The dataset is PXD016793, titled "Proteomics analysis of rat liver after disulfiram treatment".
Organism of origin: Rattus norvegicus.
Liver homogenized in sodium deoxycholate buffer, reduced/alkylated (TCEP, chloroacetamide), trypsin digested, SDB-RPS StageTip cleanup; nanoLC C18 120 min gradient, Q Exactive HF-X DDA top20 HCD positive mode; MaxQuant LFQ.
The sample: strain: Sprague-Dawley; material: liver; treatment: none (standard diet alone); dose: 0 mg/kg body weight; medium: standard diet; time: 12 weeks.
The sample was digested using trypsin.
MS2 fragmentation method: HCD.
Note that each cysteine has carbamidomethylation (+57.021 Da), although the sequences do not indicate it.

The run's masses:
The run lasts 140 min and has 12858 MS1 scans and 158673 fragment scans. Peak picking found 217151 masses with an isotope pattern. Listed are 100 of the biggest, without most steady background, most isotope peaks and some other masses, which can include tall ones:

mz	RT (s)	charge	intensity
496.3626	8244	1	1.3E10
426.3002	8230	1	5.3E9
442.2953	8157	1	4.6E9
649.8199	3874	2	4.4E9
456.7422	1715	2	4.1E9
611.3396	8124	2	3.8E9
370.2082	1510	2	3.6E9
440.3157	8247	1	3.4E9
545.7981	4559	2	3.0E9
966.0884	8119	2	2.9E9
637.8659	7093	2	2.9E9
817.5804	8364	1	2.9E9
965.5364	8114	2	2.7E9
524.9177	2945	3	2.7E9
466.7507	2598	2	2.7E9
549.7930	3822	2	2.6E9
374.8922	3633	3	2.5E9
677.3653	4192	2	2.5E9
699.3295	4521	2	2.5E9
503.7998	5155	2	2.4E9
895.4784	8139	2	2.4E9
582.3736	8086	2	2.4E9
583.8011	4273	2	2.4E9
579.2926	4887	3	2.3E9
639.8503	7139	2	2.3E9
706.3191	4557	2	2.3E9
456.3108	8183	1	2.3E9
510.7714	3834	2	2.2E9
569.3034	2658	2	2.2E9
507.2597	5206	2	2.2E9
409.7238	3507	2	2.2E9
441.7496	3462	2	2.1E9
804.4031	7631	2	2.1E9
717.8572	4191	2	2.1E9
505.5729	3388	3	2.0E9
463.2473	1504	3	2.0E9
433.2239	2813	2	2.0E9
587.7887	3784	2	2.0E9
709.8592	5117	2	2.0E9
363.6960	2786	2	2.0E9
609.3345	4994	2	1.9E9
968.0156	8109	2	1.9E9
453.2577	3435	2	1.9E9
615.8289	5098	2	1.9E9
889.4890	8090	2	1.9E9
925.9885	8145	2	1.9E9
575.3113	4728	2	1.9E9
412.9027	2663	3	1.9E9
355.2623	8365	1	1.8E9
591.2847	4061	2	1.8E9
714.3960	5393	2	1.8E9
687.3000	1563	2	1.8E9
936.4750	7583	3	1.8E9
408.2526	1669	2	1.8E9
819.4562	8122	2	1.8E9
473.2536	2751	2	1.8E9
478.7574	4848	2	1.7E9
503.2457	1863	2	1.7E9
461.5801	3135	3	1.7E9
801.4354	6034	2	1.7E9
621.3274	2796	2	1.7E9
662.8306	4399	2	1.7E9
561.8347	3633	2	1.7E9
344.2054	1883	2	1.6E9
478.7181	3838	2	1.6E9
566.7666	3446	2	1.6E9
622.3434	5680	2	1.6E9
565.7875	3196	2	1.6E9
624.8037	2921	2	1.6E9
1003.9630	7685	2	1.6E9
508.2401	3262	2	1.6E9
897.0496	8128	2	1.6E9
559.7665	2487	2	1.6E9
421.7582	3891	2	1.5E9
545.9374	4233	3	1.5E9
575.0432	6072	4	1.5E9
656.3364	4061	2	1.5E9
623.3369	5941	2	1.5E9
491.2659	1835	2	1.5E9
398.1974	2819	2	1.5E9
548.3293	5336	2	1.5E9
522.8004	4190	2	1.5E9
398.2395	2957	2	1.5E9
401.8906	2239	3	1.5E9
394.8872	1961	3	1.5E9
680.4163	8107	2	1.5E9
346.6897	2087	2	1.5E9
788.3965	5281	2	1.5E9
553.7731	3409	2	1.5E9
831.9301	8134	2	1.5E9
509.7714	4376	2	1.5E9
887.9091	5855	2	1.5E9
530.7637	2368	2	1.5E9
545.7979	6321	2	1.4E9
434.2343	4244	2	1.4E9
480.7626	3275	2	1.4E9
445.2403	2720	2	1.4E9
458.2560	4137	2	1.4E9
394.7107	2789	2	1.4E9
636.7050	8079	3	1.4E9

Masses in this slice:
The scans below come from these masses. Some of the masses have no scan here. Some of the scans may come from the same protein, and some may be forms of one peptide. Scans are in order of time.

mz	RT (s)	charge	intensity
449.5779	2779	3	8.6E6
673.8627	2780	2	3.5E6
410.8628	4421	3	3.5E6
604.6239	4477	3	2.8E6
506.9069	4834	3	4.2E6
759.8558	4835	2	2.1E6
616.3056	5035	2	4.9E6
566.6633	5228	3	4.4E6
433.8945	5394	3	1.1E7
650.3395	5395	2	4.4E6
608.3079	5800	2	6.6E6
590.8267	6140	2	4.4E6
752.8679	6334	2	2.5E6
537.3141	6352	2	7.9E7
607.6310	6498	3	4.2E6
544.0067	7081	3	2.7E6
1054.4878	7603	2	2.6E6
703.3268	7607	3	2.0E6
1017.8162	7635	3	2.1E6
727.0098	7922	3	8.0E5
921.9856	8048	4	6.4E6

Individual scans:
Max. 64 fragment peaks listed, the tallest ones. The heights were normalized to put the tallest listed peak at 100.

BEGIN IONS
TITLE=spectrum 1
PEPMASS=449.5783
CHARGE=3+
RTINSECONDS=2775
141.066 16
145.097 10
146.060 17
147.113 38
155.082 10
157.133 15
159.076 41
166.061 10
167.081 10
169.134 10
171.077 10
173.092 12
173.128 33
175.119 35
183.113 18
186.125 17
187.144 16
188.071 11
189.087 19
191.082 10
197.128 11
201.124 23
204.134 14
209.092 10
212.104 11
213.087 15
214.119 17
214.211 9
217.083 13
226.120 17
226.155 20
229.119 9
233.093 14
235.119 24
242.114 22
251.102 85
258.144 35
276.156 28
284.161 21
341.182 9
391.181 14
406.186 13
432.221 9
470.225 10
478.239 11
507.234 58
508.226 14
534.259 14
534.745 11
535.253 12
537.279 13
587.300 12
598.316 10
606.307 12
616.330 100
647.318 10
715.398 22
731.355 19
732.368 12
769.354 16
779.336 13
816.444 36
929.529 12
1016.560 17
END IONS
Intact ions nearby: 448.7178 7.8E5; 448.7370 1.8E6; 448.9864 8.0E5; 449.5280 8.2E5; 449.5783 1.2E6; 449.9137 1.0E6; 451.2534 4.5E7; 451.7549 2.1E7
Interpreted peaks:
mz,ion
616.33,y5
159.08,b2
147.11,y1
816.44,y7
258.14,y2-H2O
276.16,y2
715.40,y6
1016.56,y9
141.07,b2-H2O
391.18,y3
929.53,y8
212.10,b3-H2O
598.32,y5-H2O
470.23,internal-PKDE
341.18,internal-PKD
First choice: ASATSLTVPKDEK [confident, 99%]

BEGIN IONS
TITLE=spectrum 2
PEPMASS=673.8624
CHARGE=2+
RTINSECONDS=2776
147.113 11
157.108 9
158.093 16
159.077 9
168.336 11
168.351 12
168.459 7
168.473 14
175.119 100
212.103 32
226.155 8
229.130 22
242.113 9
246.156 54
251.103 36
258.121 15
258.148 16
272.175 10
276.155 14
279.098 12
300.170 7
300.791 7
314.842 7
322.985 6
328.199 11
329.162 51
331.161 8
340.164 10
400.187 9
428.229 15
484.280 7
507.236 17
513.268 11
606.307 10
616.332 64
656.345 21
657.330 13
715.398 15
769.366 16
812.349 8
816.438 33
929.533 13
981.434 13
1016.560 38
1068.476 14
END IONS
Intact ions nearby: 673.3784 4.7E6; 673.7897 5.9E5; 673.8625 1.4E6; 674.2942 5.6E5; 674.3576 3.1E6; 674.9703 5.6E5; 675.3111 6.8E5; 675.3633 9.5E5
The same neutral mass as scan 1, in a different charge state and at about the same time. Recurring here: scan 1's b2, y1, y2, y5, y6, y7, y8 and y9.
Interpreted peaks:
mz,ion
616.33,y5
1016.56,y9
816.44,y7
212.10,b3-H2O
258.15,y2-H2O
715.40,y6
276.16,y2
929.53,y8
513.27,b6-H2O
147.11,y1
159.08,b2
400.19,b5-H2O
331.16,b4
First choice: ASATSLTVPKDEK [confident, 99%]

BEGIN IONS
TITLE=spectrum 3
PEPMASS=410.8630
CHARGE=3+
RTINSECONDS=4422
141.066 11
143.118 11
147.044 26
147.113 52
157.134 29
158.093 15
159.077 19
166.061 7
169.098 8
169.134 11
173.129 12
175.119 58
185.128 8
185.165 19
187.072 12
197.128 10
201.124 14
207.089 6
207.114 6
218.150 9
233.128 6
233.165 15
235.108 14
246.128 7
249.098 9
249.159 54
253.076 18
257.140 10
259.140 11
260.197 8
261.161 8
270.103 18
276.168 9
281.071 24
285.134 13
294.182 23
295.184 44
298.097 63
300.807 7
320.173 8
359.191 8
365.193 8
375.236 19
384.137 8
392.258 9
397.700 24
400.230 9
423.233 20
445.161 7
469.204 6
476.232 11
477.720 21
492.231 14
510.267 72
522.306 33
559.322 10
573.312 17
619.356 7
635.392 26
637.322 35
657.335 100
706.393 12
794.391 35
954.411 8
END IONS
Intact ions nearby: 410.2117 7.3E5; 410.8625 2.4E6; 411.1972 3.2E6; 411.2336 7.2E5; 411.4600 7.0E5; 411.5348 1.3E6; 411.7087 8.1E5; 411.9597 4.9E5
Interpreted peaks:
mz,ion
657.34,y5
510.27,y4
175.12,y1
249.16,a2
794.39,y6
397.70,y6++
477.72,y7++
423.23,y3
158.09,y1-NH3
259.14,b2-H2O
276.17,y2
954.41,y7
469.20,b7-H2O++
First choice: YICHFSFTR [confident, 99%]

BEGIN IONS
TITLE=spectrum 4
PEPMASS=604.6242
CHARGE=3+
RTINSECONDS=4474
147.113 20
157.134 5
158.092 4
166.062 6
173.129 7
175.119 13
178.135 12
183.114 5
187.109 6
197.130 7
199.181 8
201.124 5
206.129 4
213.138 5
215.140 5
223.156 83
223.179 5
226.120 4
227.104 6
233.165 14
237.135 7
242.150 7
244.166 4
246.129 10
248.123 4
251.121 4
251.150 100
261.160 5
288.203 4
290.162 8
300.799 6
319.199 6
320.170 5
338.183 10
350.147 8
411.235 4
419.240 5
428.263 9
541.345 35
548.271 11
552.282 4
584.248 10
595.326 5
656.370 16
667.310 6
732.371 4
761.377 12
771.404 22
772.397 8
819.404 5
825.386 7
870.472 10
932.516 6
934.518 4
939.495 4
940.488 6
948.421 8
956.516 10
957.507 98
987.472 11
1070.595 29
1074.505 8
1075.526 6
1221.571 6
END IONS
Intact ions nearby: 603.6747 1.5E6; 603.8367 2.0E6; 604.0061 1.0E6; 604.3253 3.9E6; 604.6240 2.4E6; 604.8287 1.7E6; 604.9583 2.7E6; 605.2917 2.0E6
Interpreted peaks:
mz,ion
147.11,y1
761.38,y7
987.47,y9
548.27,y5
1074.51,y10
242.15,b3
825.39,b8
1221.57,y11
319.20,y3
201.12,y2-NH3
First choice: GALPDHFSPENVNDTAK [probable, 90%]

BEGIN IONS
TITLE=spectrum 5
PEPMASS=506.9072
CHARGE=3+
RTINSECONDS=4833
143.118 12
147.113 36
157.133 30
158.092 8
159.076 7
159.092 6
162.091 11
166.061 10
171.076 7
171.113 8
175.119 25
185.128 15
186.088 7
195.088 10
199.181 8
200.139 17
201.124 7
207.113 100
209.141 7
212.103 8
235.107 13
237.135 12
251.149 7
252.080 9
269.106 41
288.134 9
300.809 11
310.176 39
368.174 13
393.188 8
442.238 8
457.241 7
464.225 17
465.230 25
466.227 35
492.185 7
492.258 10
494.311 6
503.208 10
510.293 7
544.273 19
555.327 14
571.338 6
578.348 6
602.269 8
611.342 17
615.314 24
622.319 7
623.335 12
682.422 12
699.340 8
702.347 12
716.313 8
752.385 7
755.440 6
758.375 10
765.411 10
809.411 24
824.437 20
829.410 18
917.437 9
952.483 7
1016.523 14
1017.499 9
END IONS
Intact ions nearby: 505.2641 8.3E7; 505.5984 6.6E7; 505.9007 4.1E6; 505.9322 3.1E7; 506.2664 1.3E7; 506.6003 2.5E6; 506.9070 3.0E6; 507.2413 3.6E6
Interpreted peaks:
mz,ion
207.11,a2
310.18,y2
147.11,y1
615.31,y5
544.27,y4
1016.52,y9
235.11,b2
368.17,internal-MHV
702.35,y6
503.21,b4
917.44,y8
393.19,y7-H2O++
602.27,b5
716.31,b6
457.24,y3
First choice: SFMHVNTSASFYK [confident, 99%]

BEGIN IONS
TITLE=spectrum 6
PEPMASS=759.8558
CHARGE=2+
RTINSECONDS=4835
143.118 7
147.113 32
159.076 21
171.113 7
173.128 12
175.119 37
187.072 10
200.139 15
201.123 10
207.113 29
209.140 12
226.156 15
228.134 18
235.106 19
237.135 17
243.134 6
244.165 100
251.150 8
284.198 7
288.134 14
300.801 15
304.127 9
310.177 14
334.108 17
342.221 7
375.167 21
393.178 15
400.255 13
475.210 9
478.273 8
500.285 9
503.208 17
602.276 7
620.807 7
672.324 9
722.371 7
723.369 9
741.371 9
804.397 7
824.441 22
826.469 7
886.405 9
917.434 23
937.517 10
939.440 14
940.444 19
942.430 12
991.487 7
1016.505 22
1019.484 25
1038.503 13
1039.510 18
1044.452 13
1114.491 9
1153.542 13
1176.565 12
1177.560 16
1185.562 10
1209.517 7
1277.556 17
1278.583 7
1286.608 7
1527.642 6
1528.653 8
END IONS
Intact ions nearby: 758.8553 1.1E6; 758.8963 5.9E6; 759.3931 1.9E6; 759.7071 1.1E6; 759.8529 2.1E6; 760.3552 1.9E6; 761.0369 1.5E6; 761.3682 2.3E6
Same neutral mass as scan 5, at another charge and at about the same time. Shared peaks include that scan's b2, b4, b5, y1, y2, y8 and y9.
Interpreted peaks:
mz,ion
147.11,y1
207.11,a2
917.43,y8
1016.51,y9
235.11,b2
503.21,b4
393.18,internal-SASF
310.18,y2
1044.45,b10-H2O
475.21,a4
602.28,b5
1209.52,b11
First choice: SFMHVNTSASFYK [confident, 99%]

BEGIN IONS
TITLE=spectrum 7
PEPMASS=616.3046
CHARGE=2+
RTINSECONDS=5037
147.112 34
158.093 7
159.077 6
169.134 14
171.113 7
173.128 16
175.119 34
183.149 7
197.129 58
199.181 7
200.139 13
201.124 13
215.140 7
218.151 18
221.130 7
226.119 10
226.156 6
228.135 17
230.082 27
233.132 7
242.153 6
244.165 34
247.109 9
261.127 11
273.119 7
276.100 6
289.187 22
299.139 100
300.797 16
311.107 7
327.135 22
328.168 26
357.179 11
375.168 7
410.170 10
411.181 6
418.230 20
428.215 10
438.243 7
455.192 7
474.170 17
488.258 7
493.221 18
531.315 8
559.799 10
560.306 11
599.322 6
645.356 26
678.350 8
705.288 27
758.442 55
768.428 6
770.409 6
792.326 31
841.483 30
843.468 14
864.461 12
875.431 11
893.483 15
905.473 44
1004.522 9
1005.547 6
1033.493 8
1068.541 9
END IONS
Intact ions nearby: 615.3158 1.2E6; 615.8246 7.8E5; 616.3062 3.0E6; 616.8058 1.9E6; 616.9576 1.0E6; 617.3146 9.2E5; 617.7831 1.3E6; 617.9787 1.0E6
Interpreted peaks:
mz,ion
299.14,a2
758.44,y7
905.47,y8
147.11,y1
841.48,y8-CH4SO
645.36,y6
327.14,b2
289.19,y3
418.23,y4
218.15,y2
474.17,b3
200.14,y2-H2O
201.12,y2-NH3
357.18,internal-NIE
410.17,b3-CH4SO
428.22,internal-NIEA
1068.54,y9
531.32,y5
375.17,internal-M[Oxidation]LN
488.26,internal-M[Oxidation]LNI
First choice: YYM[Oxidation]LNIEAAK [confident, 99%]

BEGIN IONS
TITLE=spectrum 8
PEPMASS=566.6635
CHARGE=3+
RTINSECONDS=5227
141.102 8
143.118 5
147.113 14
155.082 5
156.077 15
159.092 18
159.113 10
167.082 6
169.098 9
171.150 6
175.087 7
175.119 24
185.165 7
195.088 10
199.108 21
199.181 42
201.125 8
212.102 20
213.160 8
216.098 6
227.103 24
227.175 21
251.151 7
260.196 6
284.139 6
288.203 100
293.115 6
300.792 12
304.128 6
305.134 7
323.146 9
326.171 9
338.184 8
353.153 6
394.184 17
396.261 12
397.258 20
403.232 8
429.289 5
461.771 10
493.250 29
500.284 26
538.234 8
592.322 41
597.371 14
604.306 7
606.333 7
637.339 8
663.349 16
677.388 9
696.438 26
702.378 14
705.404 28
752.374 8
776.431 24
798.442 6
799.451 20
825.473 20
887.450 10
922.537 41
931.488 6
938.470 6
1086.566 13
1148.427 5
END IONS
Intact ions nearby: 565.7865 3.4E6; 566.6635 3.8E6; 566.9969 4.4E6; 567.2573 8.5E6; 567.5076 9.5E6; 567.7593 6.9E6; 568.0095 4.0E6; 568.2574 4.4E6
Interpreted peaks:
mz,ion
592.32,b6
922.54,y8
493.25,b5
705.40,b7
696.44,y6
776.43,b8
397.26,y3
825.47,y7
394.18,b4
663.35,internal-PEVTVH
597.37,y5
147.11,y1
195.09,b2
461.77,y8++
323.15,b3
326.17,internal-PEV
338.18,internal-TVH
305.13,b3-H2O
260.20,y2
First choice: GHQAVVLAPEVTVHIK [confident, 99%]

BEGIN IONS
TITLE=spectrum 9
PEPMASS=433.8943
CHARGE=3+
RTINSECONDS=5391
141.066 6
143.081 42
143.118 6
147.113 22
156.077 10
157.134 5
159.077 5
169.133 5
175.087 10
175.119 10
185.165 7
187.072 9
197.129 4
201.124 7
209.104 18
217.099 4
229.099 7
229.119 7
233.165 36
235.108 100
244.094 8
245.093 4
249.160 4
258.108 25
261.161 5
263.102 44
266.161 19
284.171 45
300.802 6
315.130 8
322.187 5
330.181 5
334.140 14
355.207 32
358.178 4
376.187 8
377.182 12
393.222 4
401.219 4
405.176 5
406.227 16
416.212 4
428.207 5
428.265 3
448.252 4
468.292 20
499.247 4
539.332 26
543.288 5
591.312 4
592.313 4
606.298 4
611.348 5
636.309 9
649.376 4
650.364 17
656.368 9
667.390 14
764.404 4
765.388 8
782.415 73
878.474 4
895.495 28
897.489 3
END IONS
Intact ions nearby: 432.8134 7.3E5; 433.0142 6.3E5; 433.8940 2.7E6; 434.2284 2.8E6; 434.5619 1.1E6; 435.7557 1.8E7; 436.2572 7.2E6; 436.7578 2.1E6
Interpreted peaks:
mz,ion
235.11,internal-DF-CO
782.42,y7
284.17,y2
263.10,internal-DF
143.08,b2
233.17,internal-FI-CO
355.21,y3
895.50,y8
539.33,y5
258.11,b3
147.11,y1
468.29,y4
266.16,y2-H2O
209.10,internal-AH
650.36,y6-NH3
667.39,y6
334.14,internal-ADF
377.18,a4
187.07,internal-AD
244.09,internal-DQ
315.13,internal-DQA
376.19,internal-DFI
765.39,y7-NH3
229.12,internal-ID
201.12,internal-ID-CO
405.18,b4
159.08,internal-AD-CO
322.19,internal-LAH
261.16,internal-FI
393.22,internal-ALAH
448.25,y8++
764.40,y7-H2O
878.47,y8-NH3
First choice: AADFIDQALAHK [confident, 99%]

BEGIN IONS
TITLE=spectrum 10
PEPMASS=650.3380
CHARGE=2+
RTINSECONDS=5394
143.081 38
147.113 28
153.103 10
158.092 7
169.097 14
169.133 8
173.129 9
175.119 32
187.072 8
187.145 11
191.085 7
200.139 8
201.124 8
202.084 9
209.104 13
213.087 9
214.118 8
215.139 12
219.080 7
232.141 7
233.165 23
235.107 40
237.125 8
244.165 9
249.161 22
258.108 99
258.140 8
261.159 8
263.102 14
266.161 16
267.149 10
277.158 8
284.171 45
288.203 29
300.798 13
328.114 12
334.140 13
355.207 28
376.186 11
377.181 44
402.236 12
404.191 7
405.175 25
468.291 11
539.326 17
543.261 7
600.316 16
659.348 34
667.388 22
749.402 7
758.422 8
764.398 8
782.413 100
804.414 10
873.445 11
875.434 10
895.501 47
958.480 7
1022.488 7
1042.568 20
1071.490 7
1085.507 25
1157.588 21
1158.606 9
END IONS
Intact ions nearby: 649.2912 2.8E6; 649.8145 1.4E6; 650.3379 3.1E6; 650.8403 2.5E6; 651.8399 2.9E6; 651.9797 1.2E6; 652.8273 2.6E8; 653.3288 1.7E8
Same neutral mass as scan 9, at another charge and at about the same time. Shared peaks include that scan's y1, y2, y3, y4, y5, y6, y7 and y8.
Interpreted peaks:
mz,ion
782.41,y7
258.11,b3
895.50,y8
284.17,y2
377.18,a4
235.11,internal-DF-CO
143.08,b2
355.21,y3
147.11,y1
405.18,b4
233.17,internal-FI-CO
667.39,y6
1157.59,y10
1042.57,y9
539.33,y5
266.16,y2-H2O
263.10,internal-DF
209.10,internal-AH
334.14,internal-ADF
376.19,internal-DFI
468.29,y4
267.15,y2-NH3
261.16,internal-FI
764.40,y7-H2O
187.07,internal-AD
First choice: AADFIDQALAHK [confident, 99%]

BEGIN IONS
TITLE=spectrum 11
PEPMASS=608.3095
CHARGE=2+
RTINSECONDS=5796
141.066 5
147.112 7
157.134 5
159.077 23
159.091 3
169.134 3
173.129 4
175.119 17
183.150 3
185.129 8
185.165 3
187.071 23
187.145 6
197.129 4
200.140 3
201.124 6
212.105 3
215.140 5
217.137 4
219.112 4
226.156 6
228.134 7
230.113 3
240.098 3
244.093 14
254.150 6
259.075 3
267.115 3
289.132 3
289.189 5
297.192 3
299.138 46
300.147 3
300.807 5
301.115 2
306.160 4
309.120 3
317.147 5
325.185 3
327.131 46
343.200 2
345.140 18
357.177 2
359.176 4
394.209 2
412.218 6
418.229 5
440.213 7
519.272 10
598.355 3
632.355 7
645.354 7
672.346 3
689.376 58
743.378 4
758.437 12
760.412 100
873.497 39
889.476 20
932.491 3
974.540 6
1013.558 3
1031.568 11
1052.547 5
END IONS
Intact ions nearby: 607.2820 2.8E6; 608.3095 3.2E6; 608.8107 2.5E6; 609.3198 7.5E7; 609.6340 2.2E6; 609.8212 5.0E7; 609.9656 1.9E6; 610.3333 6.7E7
Compared with scan 7, this peptide measures about 15.99 Da lighter. Recurring here: scan 7's b2, y1, y3, y4, y6 and y7. Moved by the same mass: scan 7's y8 to 889.48, y9 to 1052.55.
Interpreted peaks:
mz,ion
299.14,a2
327.13,b2
889.48,y8
758.44,y7
645.35,y6
147.11,y1
201.12,y2-NH3
1052.55,y9
418.23,y4
289.19,y3
359.18,internal-MLN
309.12,b2-H2O
200.14,y2-H2O
357.18,internal-NIE
First choice: YYMLNIEAAK [confident, 99%]

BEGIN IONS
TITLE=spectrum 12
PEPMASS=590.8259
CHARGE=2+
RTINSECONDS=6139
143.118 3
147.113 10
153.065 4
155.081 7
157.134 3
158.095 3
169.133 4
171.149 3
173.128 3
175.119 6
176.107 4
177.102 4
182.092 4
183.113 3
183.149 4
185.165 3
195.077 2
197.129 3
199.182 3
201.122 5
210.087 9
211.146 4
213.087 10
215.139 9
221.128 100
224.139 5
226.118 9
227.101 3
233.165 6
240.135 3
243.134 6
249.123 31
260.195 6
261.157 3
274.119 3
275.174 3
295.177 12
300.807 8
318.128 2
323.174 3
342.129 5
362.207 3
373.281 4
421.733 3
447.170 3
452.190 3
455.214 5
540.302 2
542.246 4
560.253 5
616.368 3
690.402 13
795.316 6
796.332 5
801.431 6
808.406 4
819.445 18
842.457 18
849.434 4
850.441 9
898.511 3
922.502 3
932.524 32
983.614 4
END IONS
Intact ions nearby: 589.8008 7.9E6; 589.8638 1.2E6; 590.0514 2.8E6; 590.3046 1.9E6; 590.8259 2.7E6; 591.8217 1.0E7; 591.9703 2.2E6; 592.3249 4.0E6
Interpreted peaks:
mz,ion
221.13,a2
932.52,y8
249.12,b2
819.45,y7
690.40,y6
147.11,y1
215.14,internal-LE-CO
801.43,y7-H2O
233.17,internal-FL-CO
260.20,y2
243.13,internal-LE
373.28,y3
447.17,internal-ETSE
261.16,internal-FL
362.21,b3
318.13,internal-ETS
540.30,y9++
First choice: TFLETSEILK [confident, 99%]

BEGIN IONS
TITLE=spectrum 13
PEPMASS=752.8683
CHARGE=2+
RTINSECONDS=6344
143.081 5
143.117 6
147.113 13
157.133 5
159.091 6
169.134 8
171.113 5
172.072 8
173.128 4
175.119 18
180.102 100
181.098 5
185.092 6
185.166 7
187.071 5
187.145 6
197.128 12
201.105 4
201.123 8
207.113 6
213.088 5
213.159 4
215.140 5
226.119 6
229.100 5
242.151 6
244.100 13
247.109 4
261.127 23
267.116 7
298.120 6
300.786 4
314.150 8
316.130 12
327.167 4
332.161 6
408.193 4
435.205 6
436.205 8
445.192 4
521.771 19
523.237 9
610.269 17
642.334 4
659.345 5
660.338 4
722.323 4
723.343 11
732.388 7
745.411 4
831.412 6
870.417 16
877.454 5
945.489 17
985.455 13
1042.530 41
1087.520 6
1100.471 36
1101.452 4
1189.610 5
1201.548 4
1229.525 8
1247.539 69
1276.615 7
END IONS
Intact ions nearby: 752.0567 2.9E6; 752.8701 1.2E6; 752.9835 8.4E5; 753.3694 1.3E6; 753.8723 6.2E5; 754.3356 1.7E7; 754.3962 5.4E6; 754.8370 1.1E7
Interpreted peaks:
mz,ion
1042.53,y9
521.77,y9++
175.12,y1
945.49,y8
316.13,b3
314.15,internal-PSF-H2O
1276.62,y11
332.16,internal-PSF
831.41,y7-NH3
298.12,b3-H2O
1189.61,y10
229.10,b2
1201.55,b11
201.11,a2
445.19,b4-H2O
First choice: MPSFPPNYGLPER [confident, 99%]

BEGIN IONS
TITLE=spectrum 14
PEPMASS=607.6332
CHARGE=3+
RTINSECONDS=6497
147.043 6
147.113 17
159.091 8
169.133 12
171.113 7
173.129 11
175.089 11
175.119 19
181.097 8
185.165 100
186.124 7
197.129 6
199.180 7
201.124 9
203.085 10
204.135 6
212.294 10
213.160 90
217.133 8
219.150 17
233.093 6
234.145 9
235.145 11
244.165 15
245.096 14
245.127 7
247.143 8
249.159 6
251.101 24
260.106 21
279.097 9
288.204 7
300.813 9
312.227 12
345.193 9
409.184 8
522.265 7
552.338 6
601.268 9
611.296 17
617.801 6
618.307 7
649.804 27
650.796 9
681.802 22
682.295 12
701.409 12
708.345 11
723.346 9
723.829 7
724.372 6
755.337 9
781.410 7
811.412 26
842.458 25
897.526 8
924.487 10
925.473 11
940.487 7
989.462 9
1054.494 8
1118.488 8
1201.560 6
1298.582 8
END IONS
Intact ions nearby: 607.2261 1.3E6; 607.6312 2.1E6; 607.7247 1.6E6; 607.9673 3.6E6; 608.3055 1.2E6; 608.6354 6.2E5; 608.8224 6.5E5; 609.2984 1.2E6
Interpreted peaks:
mz,ion
185.17,a2
213.16,b2
649.80,y11-CH4SO++
681.80,y11++
175.12,y1
312.23,b3
708.35,y5
989.46,y8
755.34,y12++
1118.49,y9
409.18,y3
159.09,imm(W)
781.41,y6-CH4SO
522.27,y4
First choice: VLVFPM[Oxidation]EGSHWLSM[Oxidation]R [confident, 99%]
Probably mixed in: VIHHTLPVISLYCLR (3+), giving y2 288.20, y4 611.30, b6 701.41, y6 811.41, b8 897.53

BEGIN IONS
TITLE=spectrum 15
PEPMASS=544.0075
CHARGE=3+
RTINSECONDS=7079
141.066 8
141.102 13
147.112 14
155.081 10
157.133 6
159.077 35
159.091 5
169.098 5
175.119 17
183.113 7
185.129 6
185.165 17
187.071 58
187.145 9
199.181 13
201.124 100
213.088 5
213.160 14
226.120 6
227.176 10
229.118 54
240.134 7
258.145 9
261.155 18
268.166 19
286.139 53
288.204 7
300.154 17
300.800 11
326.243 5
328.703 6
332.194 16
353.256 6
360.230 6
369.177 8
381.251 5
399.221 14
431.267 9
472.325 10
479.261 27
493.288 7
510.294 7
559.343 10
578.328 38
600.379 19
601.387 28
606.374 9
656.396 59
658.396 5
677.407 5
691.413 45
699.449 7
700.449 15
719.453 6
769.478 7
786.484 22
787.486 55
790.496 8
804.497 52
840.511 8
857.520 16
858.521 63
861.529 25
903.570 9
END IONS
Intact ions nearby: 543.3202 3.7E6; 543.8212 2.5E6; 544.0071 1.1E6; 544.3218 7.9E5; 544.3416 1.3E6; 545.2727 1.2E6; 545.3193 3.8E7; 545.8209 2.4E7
Interpreted peaks:
mz,ion
656.40,y6
861.53,b9
147.11,y1
559.34,y5
258.15,y2-H2O
431.27,b9++
606.37,b6
840.51,y8
790.50,b8
769.48,y7
493.29,b5
719.45,b7
328.70,y6++
360.23,b7++
226.12,b3-NH3
169.10,b2-NH3
First choice: GKGHLLLAAIPGLLEK [confident, 99%]
Probably mixed in: DLASVQALLR (2+), giving y1 175.12, b2 229.12, y2 288.20, b3 300.15, y4 472.33, y5 600.38, y6 699.45, y7 786.48, y8 857.52

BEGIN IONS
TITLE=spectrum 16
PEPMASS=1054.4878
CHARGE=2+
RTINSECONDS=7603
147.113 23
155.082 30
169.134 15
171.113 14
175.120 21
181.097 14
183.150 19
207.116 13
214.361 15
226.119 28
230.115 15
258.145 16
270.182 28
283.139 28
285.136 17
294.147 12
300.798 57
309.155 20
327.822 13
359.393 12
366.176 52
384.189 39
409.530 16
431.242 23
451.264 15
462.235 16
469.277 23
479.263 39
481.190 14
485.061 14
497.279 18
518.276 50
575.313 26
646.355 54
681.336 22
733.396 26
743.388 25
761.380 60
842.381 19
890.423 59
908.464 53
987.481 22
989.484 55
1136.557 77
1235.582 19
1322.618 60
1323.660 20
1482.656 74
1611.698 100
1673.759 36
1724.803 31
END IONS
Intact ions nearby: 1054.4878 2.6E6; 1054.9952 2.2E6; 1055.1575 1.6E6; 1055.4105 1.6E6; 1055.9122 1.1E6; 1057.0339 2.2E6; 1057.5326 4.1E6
Interpreted peaks:
mz,ion
1611.70,y15
1136.56,y12
1482.66,y14
761.38,y9
1322.62,y13
890.42,y10
989.48,y11
646.36,y8
366.18,b4-H2O
479.26,b5-H2O
384.19,b4
1724.80,y16
155.08,b2
226.12,internal-PQ
283.14,b3
575.31,y7
469.28,a5
147.11,y1
497.28,b5
258.15,internal-GLS
230.12,internal-QT
171.11,internal-GL
First choice: GPQTIECWFVEDAGGGGLSK [confident, 99%]

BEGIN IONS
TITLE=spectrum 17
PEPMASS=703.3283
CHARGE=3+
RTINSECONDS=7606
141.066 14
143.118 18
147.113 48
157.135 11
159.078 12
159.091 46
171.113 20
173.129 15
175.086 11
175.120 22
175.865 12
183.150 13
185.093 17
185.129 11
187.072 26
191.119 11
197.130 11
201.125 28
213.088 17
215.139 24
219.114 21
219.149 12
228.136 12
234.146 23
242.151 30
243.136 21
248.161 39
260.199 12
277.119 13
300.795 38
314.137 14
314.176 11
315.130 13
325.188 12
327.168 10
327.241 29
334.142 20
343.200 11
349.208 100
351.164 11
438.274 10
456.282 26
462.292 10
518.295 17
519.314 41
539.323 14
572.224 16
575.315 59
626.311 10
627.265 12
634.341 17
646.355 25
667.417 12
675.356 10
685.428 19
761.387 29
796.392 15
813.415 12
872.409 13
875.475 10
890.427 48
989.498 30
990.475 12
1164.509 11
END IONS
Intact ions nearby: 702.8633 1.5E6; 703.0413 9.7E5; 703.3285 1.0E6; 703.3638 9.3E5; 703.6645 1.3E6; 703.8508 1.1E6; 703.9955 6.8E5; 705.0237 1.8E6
The same neutral mass as scan 16, in a different charge state and at about the same time. Shared peaks include scan 16's y1, y7, y8, y9, y10 and y11.
Interpreted peaks:
mz,ion
575.32,y7
890.43,y10
147.11,y1
159.09,imm(W)
989.50,y11
761.39,y9
646.36,y8
234.15,y2
518.30,y6
872.41,y10-H2O
228.14,internal-GGL
325.19,internal-QTI-H2O
343.20,internal-QTI
327.17,internal-PQT
626.31,b6
First choice: GPQTIECWFVEDAGGGGLSK [probable, 90%]

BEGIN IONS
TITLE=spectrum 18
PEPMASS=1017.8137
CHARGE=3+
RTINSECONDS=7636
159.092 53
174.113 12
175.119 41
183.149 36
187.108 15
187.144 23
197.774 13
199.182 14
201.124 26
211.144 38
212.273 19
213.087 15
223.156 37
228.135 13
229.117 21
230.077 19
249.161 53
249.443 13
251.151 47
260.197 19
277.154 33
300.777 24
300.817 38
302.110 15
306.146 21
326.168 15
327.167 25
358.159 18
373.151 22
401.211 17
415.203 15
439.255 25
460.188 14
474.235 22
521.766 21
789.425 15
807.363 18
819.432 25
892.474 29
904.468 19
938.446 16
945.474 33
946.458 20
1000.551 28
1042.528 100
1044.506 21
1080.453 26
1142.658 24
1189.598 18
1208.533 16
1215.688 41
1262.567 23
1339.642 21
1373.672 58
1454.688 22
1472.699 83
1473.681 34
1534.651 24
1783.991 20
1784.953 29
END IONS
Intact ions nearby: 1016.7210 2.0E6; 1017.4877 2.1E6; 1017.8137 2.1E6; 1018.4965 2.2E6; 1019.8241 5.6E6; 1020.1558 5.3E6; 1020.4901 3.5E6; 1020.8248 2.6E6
Interpreted peaks:
mz,ion
1042.53,y9
1373.67,y12
249.16,a2
159.09,imm(W)
175.12,y1
945.47,y8
277.15,b2
373.15,internal-WDA
521.77,y9++
1189.60,y10
401.21,y3
326.17,internal-VEP
First choice: YLWDASVEPDPEKM[Oxidation]PSFPPNYGLPER selected as M+1 [likely, 70%]; YLW[Oxidation]DASVEPDPEKMPSFPPNYGLPER selected as M+1 [unlikely, 15%]; something else [unlikely, 15%]
Too few site-determining ions to place the modification firmly.

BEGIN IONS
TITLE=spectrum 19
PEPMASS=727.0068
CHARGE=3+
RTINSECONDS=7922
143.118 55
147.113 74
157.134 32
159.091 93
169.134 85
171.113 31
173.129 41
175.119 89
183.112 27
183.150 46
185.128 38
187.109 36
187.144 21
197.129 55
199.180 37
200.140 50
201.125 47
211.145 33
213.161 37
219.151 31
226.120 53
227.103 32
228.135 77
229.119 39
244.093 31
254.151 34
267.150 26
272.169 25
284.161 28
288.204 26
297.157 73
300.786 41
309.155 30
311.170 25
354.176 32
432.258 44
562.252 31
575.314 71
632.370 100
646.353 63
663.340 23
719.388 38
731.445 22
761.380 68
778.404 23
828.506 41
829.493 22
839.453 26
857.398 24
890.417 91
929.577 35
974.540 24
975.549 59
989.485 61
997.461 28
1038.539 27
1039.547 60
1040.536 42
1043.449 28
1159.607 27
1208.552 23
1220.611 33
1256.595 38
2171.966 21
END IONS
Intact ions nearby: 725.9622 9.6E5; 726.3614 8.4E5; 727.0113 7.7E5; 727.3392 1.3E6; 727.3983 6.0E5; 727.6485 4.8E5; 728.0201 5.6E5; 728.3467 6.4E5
Against scan 17, this peptide measures about 71.04 Da heavier. Shared peaks include that scan's y1, y7, y8, y9, y10 and y11.
Interpreted peaks:
mz,ion
159.09,imm(W)
890.42,y10
228.14,internal-GGL
147.11,y1
575.31,y7
761.38,y9
646.35,y8
989.49,y11
226.12,b3
354.18,b4
244.09,internal-DAG
1043.45,b9
857.40,b8
First choice: AGPQTIECWFVEDAGGGGLSK [confident, 99%]

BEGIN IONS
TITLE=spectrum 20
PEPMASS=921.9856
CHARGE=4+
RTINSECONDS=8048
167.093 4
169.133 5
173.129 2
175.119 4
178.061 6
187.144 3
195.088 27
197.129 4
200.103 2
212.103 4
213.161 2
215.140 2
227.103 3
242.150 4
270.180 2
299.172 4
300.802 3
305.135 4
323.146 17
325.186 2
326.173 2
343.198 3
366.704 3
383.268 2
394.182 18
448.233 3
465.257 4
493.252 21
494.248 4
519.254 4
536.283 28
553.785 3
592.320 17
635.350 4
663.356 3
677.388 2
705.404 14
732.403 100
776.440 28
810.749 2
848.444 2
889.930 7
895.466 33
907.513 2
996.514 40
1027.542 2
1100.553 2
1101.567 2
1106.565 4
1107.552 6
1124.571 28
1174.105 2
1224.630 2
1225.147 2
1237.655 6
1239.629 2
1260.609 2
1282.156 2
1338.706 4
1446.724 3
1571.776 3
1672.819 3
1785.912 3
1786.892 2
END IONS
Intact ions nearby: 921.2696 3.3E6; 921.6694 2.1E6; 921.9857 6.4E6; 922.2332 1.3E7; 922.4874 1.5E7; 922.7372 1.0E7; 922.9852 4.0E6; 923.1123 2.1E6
Compared with scan 8, this peptide measures about 1986.94 Da heavier. Recurring here: scan 8's b2, b3, b4, b5, b6, b7 and b8.
Interpreted peaks:
mz,ion
732.40,y6
996.51,y8
895.47,y7
536.28,y4
1124.57,y9
776.44,b8
195.09,b2
493.25,b5
394.18,b4
592.32,b6
323.15,b3
705.40,b7
1107.55,y9-NH3
1237.66,y10
169.13,internal-PV-CO
635.35,y5
1106.57,y9-H2O
1338.71,y11
197.13,internal-PV
175.12,y1
167.09,a2
519.25,y4-NH3
242.15,internal-LQ
299.17,internal-QAV
465.26,a5
305.14,b3-H2O
448.23,y7++
227.10,internal-PE
366.70,y6++
343.20,internal-TLQ
553.79,y9-H2O++
1446.72,y24-NH3++
187.14,internal-TL-CO
325.19,internal-TLQ-H2O
270.18,internal-AVV
200.10,internal-QA
215.14,internal-TL
1224.63,b22++
1174.11,b21++
326.17,internal-PEV
213.16,internal-VL
383.27,internal-AVVL
First choice: GHQAVVLAPEVTVHIKEEDFFTLQTYPVPYTR [confident, 99%]

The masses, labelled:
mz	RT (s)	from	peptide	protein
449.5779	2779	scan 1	ASATSLTVPKDEK	Tapbp
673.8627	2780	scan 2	ASATSLTVPKDEK	Tapbp
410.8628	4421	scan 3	YICHFSFTR	Ugt1a5
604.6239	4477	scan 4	GALPDHFSPENVNDTAK	Vps35l
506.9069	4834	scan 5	SFMHVNTSASFYK	Dusp3
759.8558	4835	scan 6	SFMHVNTSASFYK	Dusp3
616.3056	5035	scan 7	YYM[Oxidation]LNIEAAK	Snx5
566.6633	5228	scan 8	GHQAVVLAPEVTVHIK	Ugt1a5 (or a close relative)
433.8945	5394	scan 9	AADFIDQALAHK	Dusp3
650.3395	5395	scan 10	AADFIDQALAHK	Dusp3
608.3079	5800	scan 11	YYMLNIEAAK	Snx5
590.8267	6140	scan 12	TFLETSEILK	Ugt1a5
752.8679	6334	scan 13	MPSFPPNYGLPER	Ndufb7
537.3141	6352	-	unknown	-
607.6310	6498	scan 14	VLVFPM[Oxidation]EGSHWLSM[Oxidation]R	Ugt1a5 (or a close relative)
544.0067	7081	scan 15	GKGHLLLAAIPGLLEK	Tapbp
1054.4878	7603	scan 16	GPQTIECWFVEDAGGGGLSK	Tapbp
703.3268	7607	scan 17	GPQTIECWFVEDAGGGGLSK	Tapbp
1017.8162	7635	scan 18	YLWDASVEPDPEKM[Oxidation]PSFPPNYGLPER selected as M+1 (site uncertain)	Ndufb7
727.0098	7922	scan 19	AGPQTIECWFVEDAGGGGLSK	Tapbp
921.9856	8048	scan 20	GHQAVVLAPEVTVHIKEEDFFTLQTYPVPYTR	Ugt1a5

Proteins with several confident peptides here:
- Scans 1, 2, 15, 16, 17 and 19: 4 peptides of TAP binding protein (Tapbp, A0ABK0LGP5). These scans cover residues 72-92, 264-279 and 500-512 of its 515 residues.
- Scans 3, 8, 12, 14 and 20: 5 peptides of UDP-glucuronosyltransferase 1A5 (Ugt1a5, Q64638). These scans cover residues 28-42, 52-83, 106-115 and 219-227 of its 531 residues. 2 of the peptides could also come from a close relative.
- Scans 5, 6, 9 and 10: 2 peptides of Dual specificity protein phosphatase (Dusp3, A0ABK0LDS2). These scans cover residues 93-105 and 131-142 of its 212 residues.
- Scans 13 and 18: 2 peptides of NADH dehydrogenase [ubiquinone] 1 beta subcomplex subunit 7 (Ndufb7, D3ZLT1). These scans cover residues 9-34 of its 137 residues.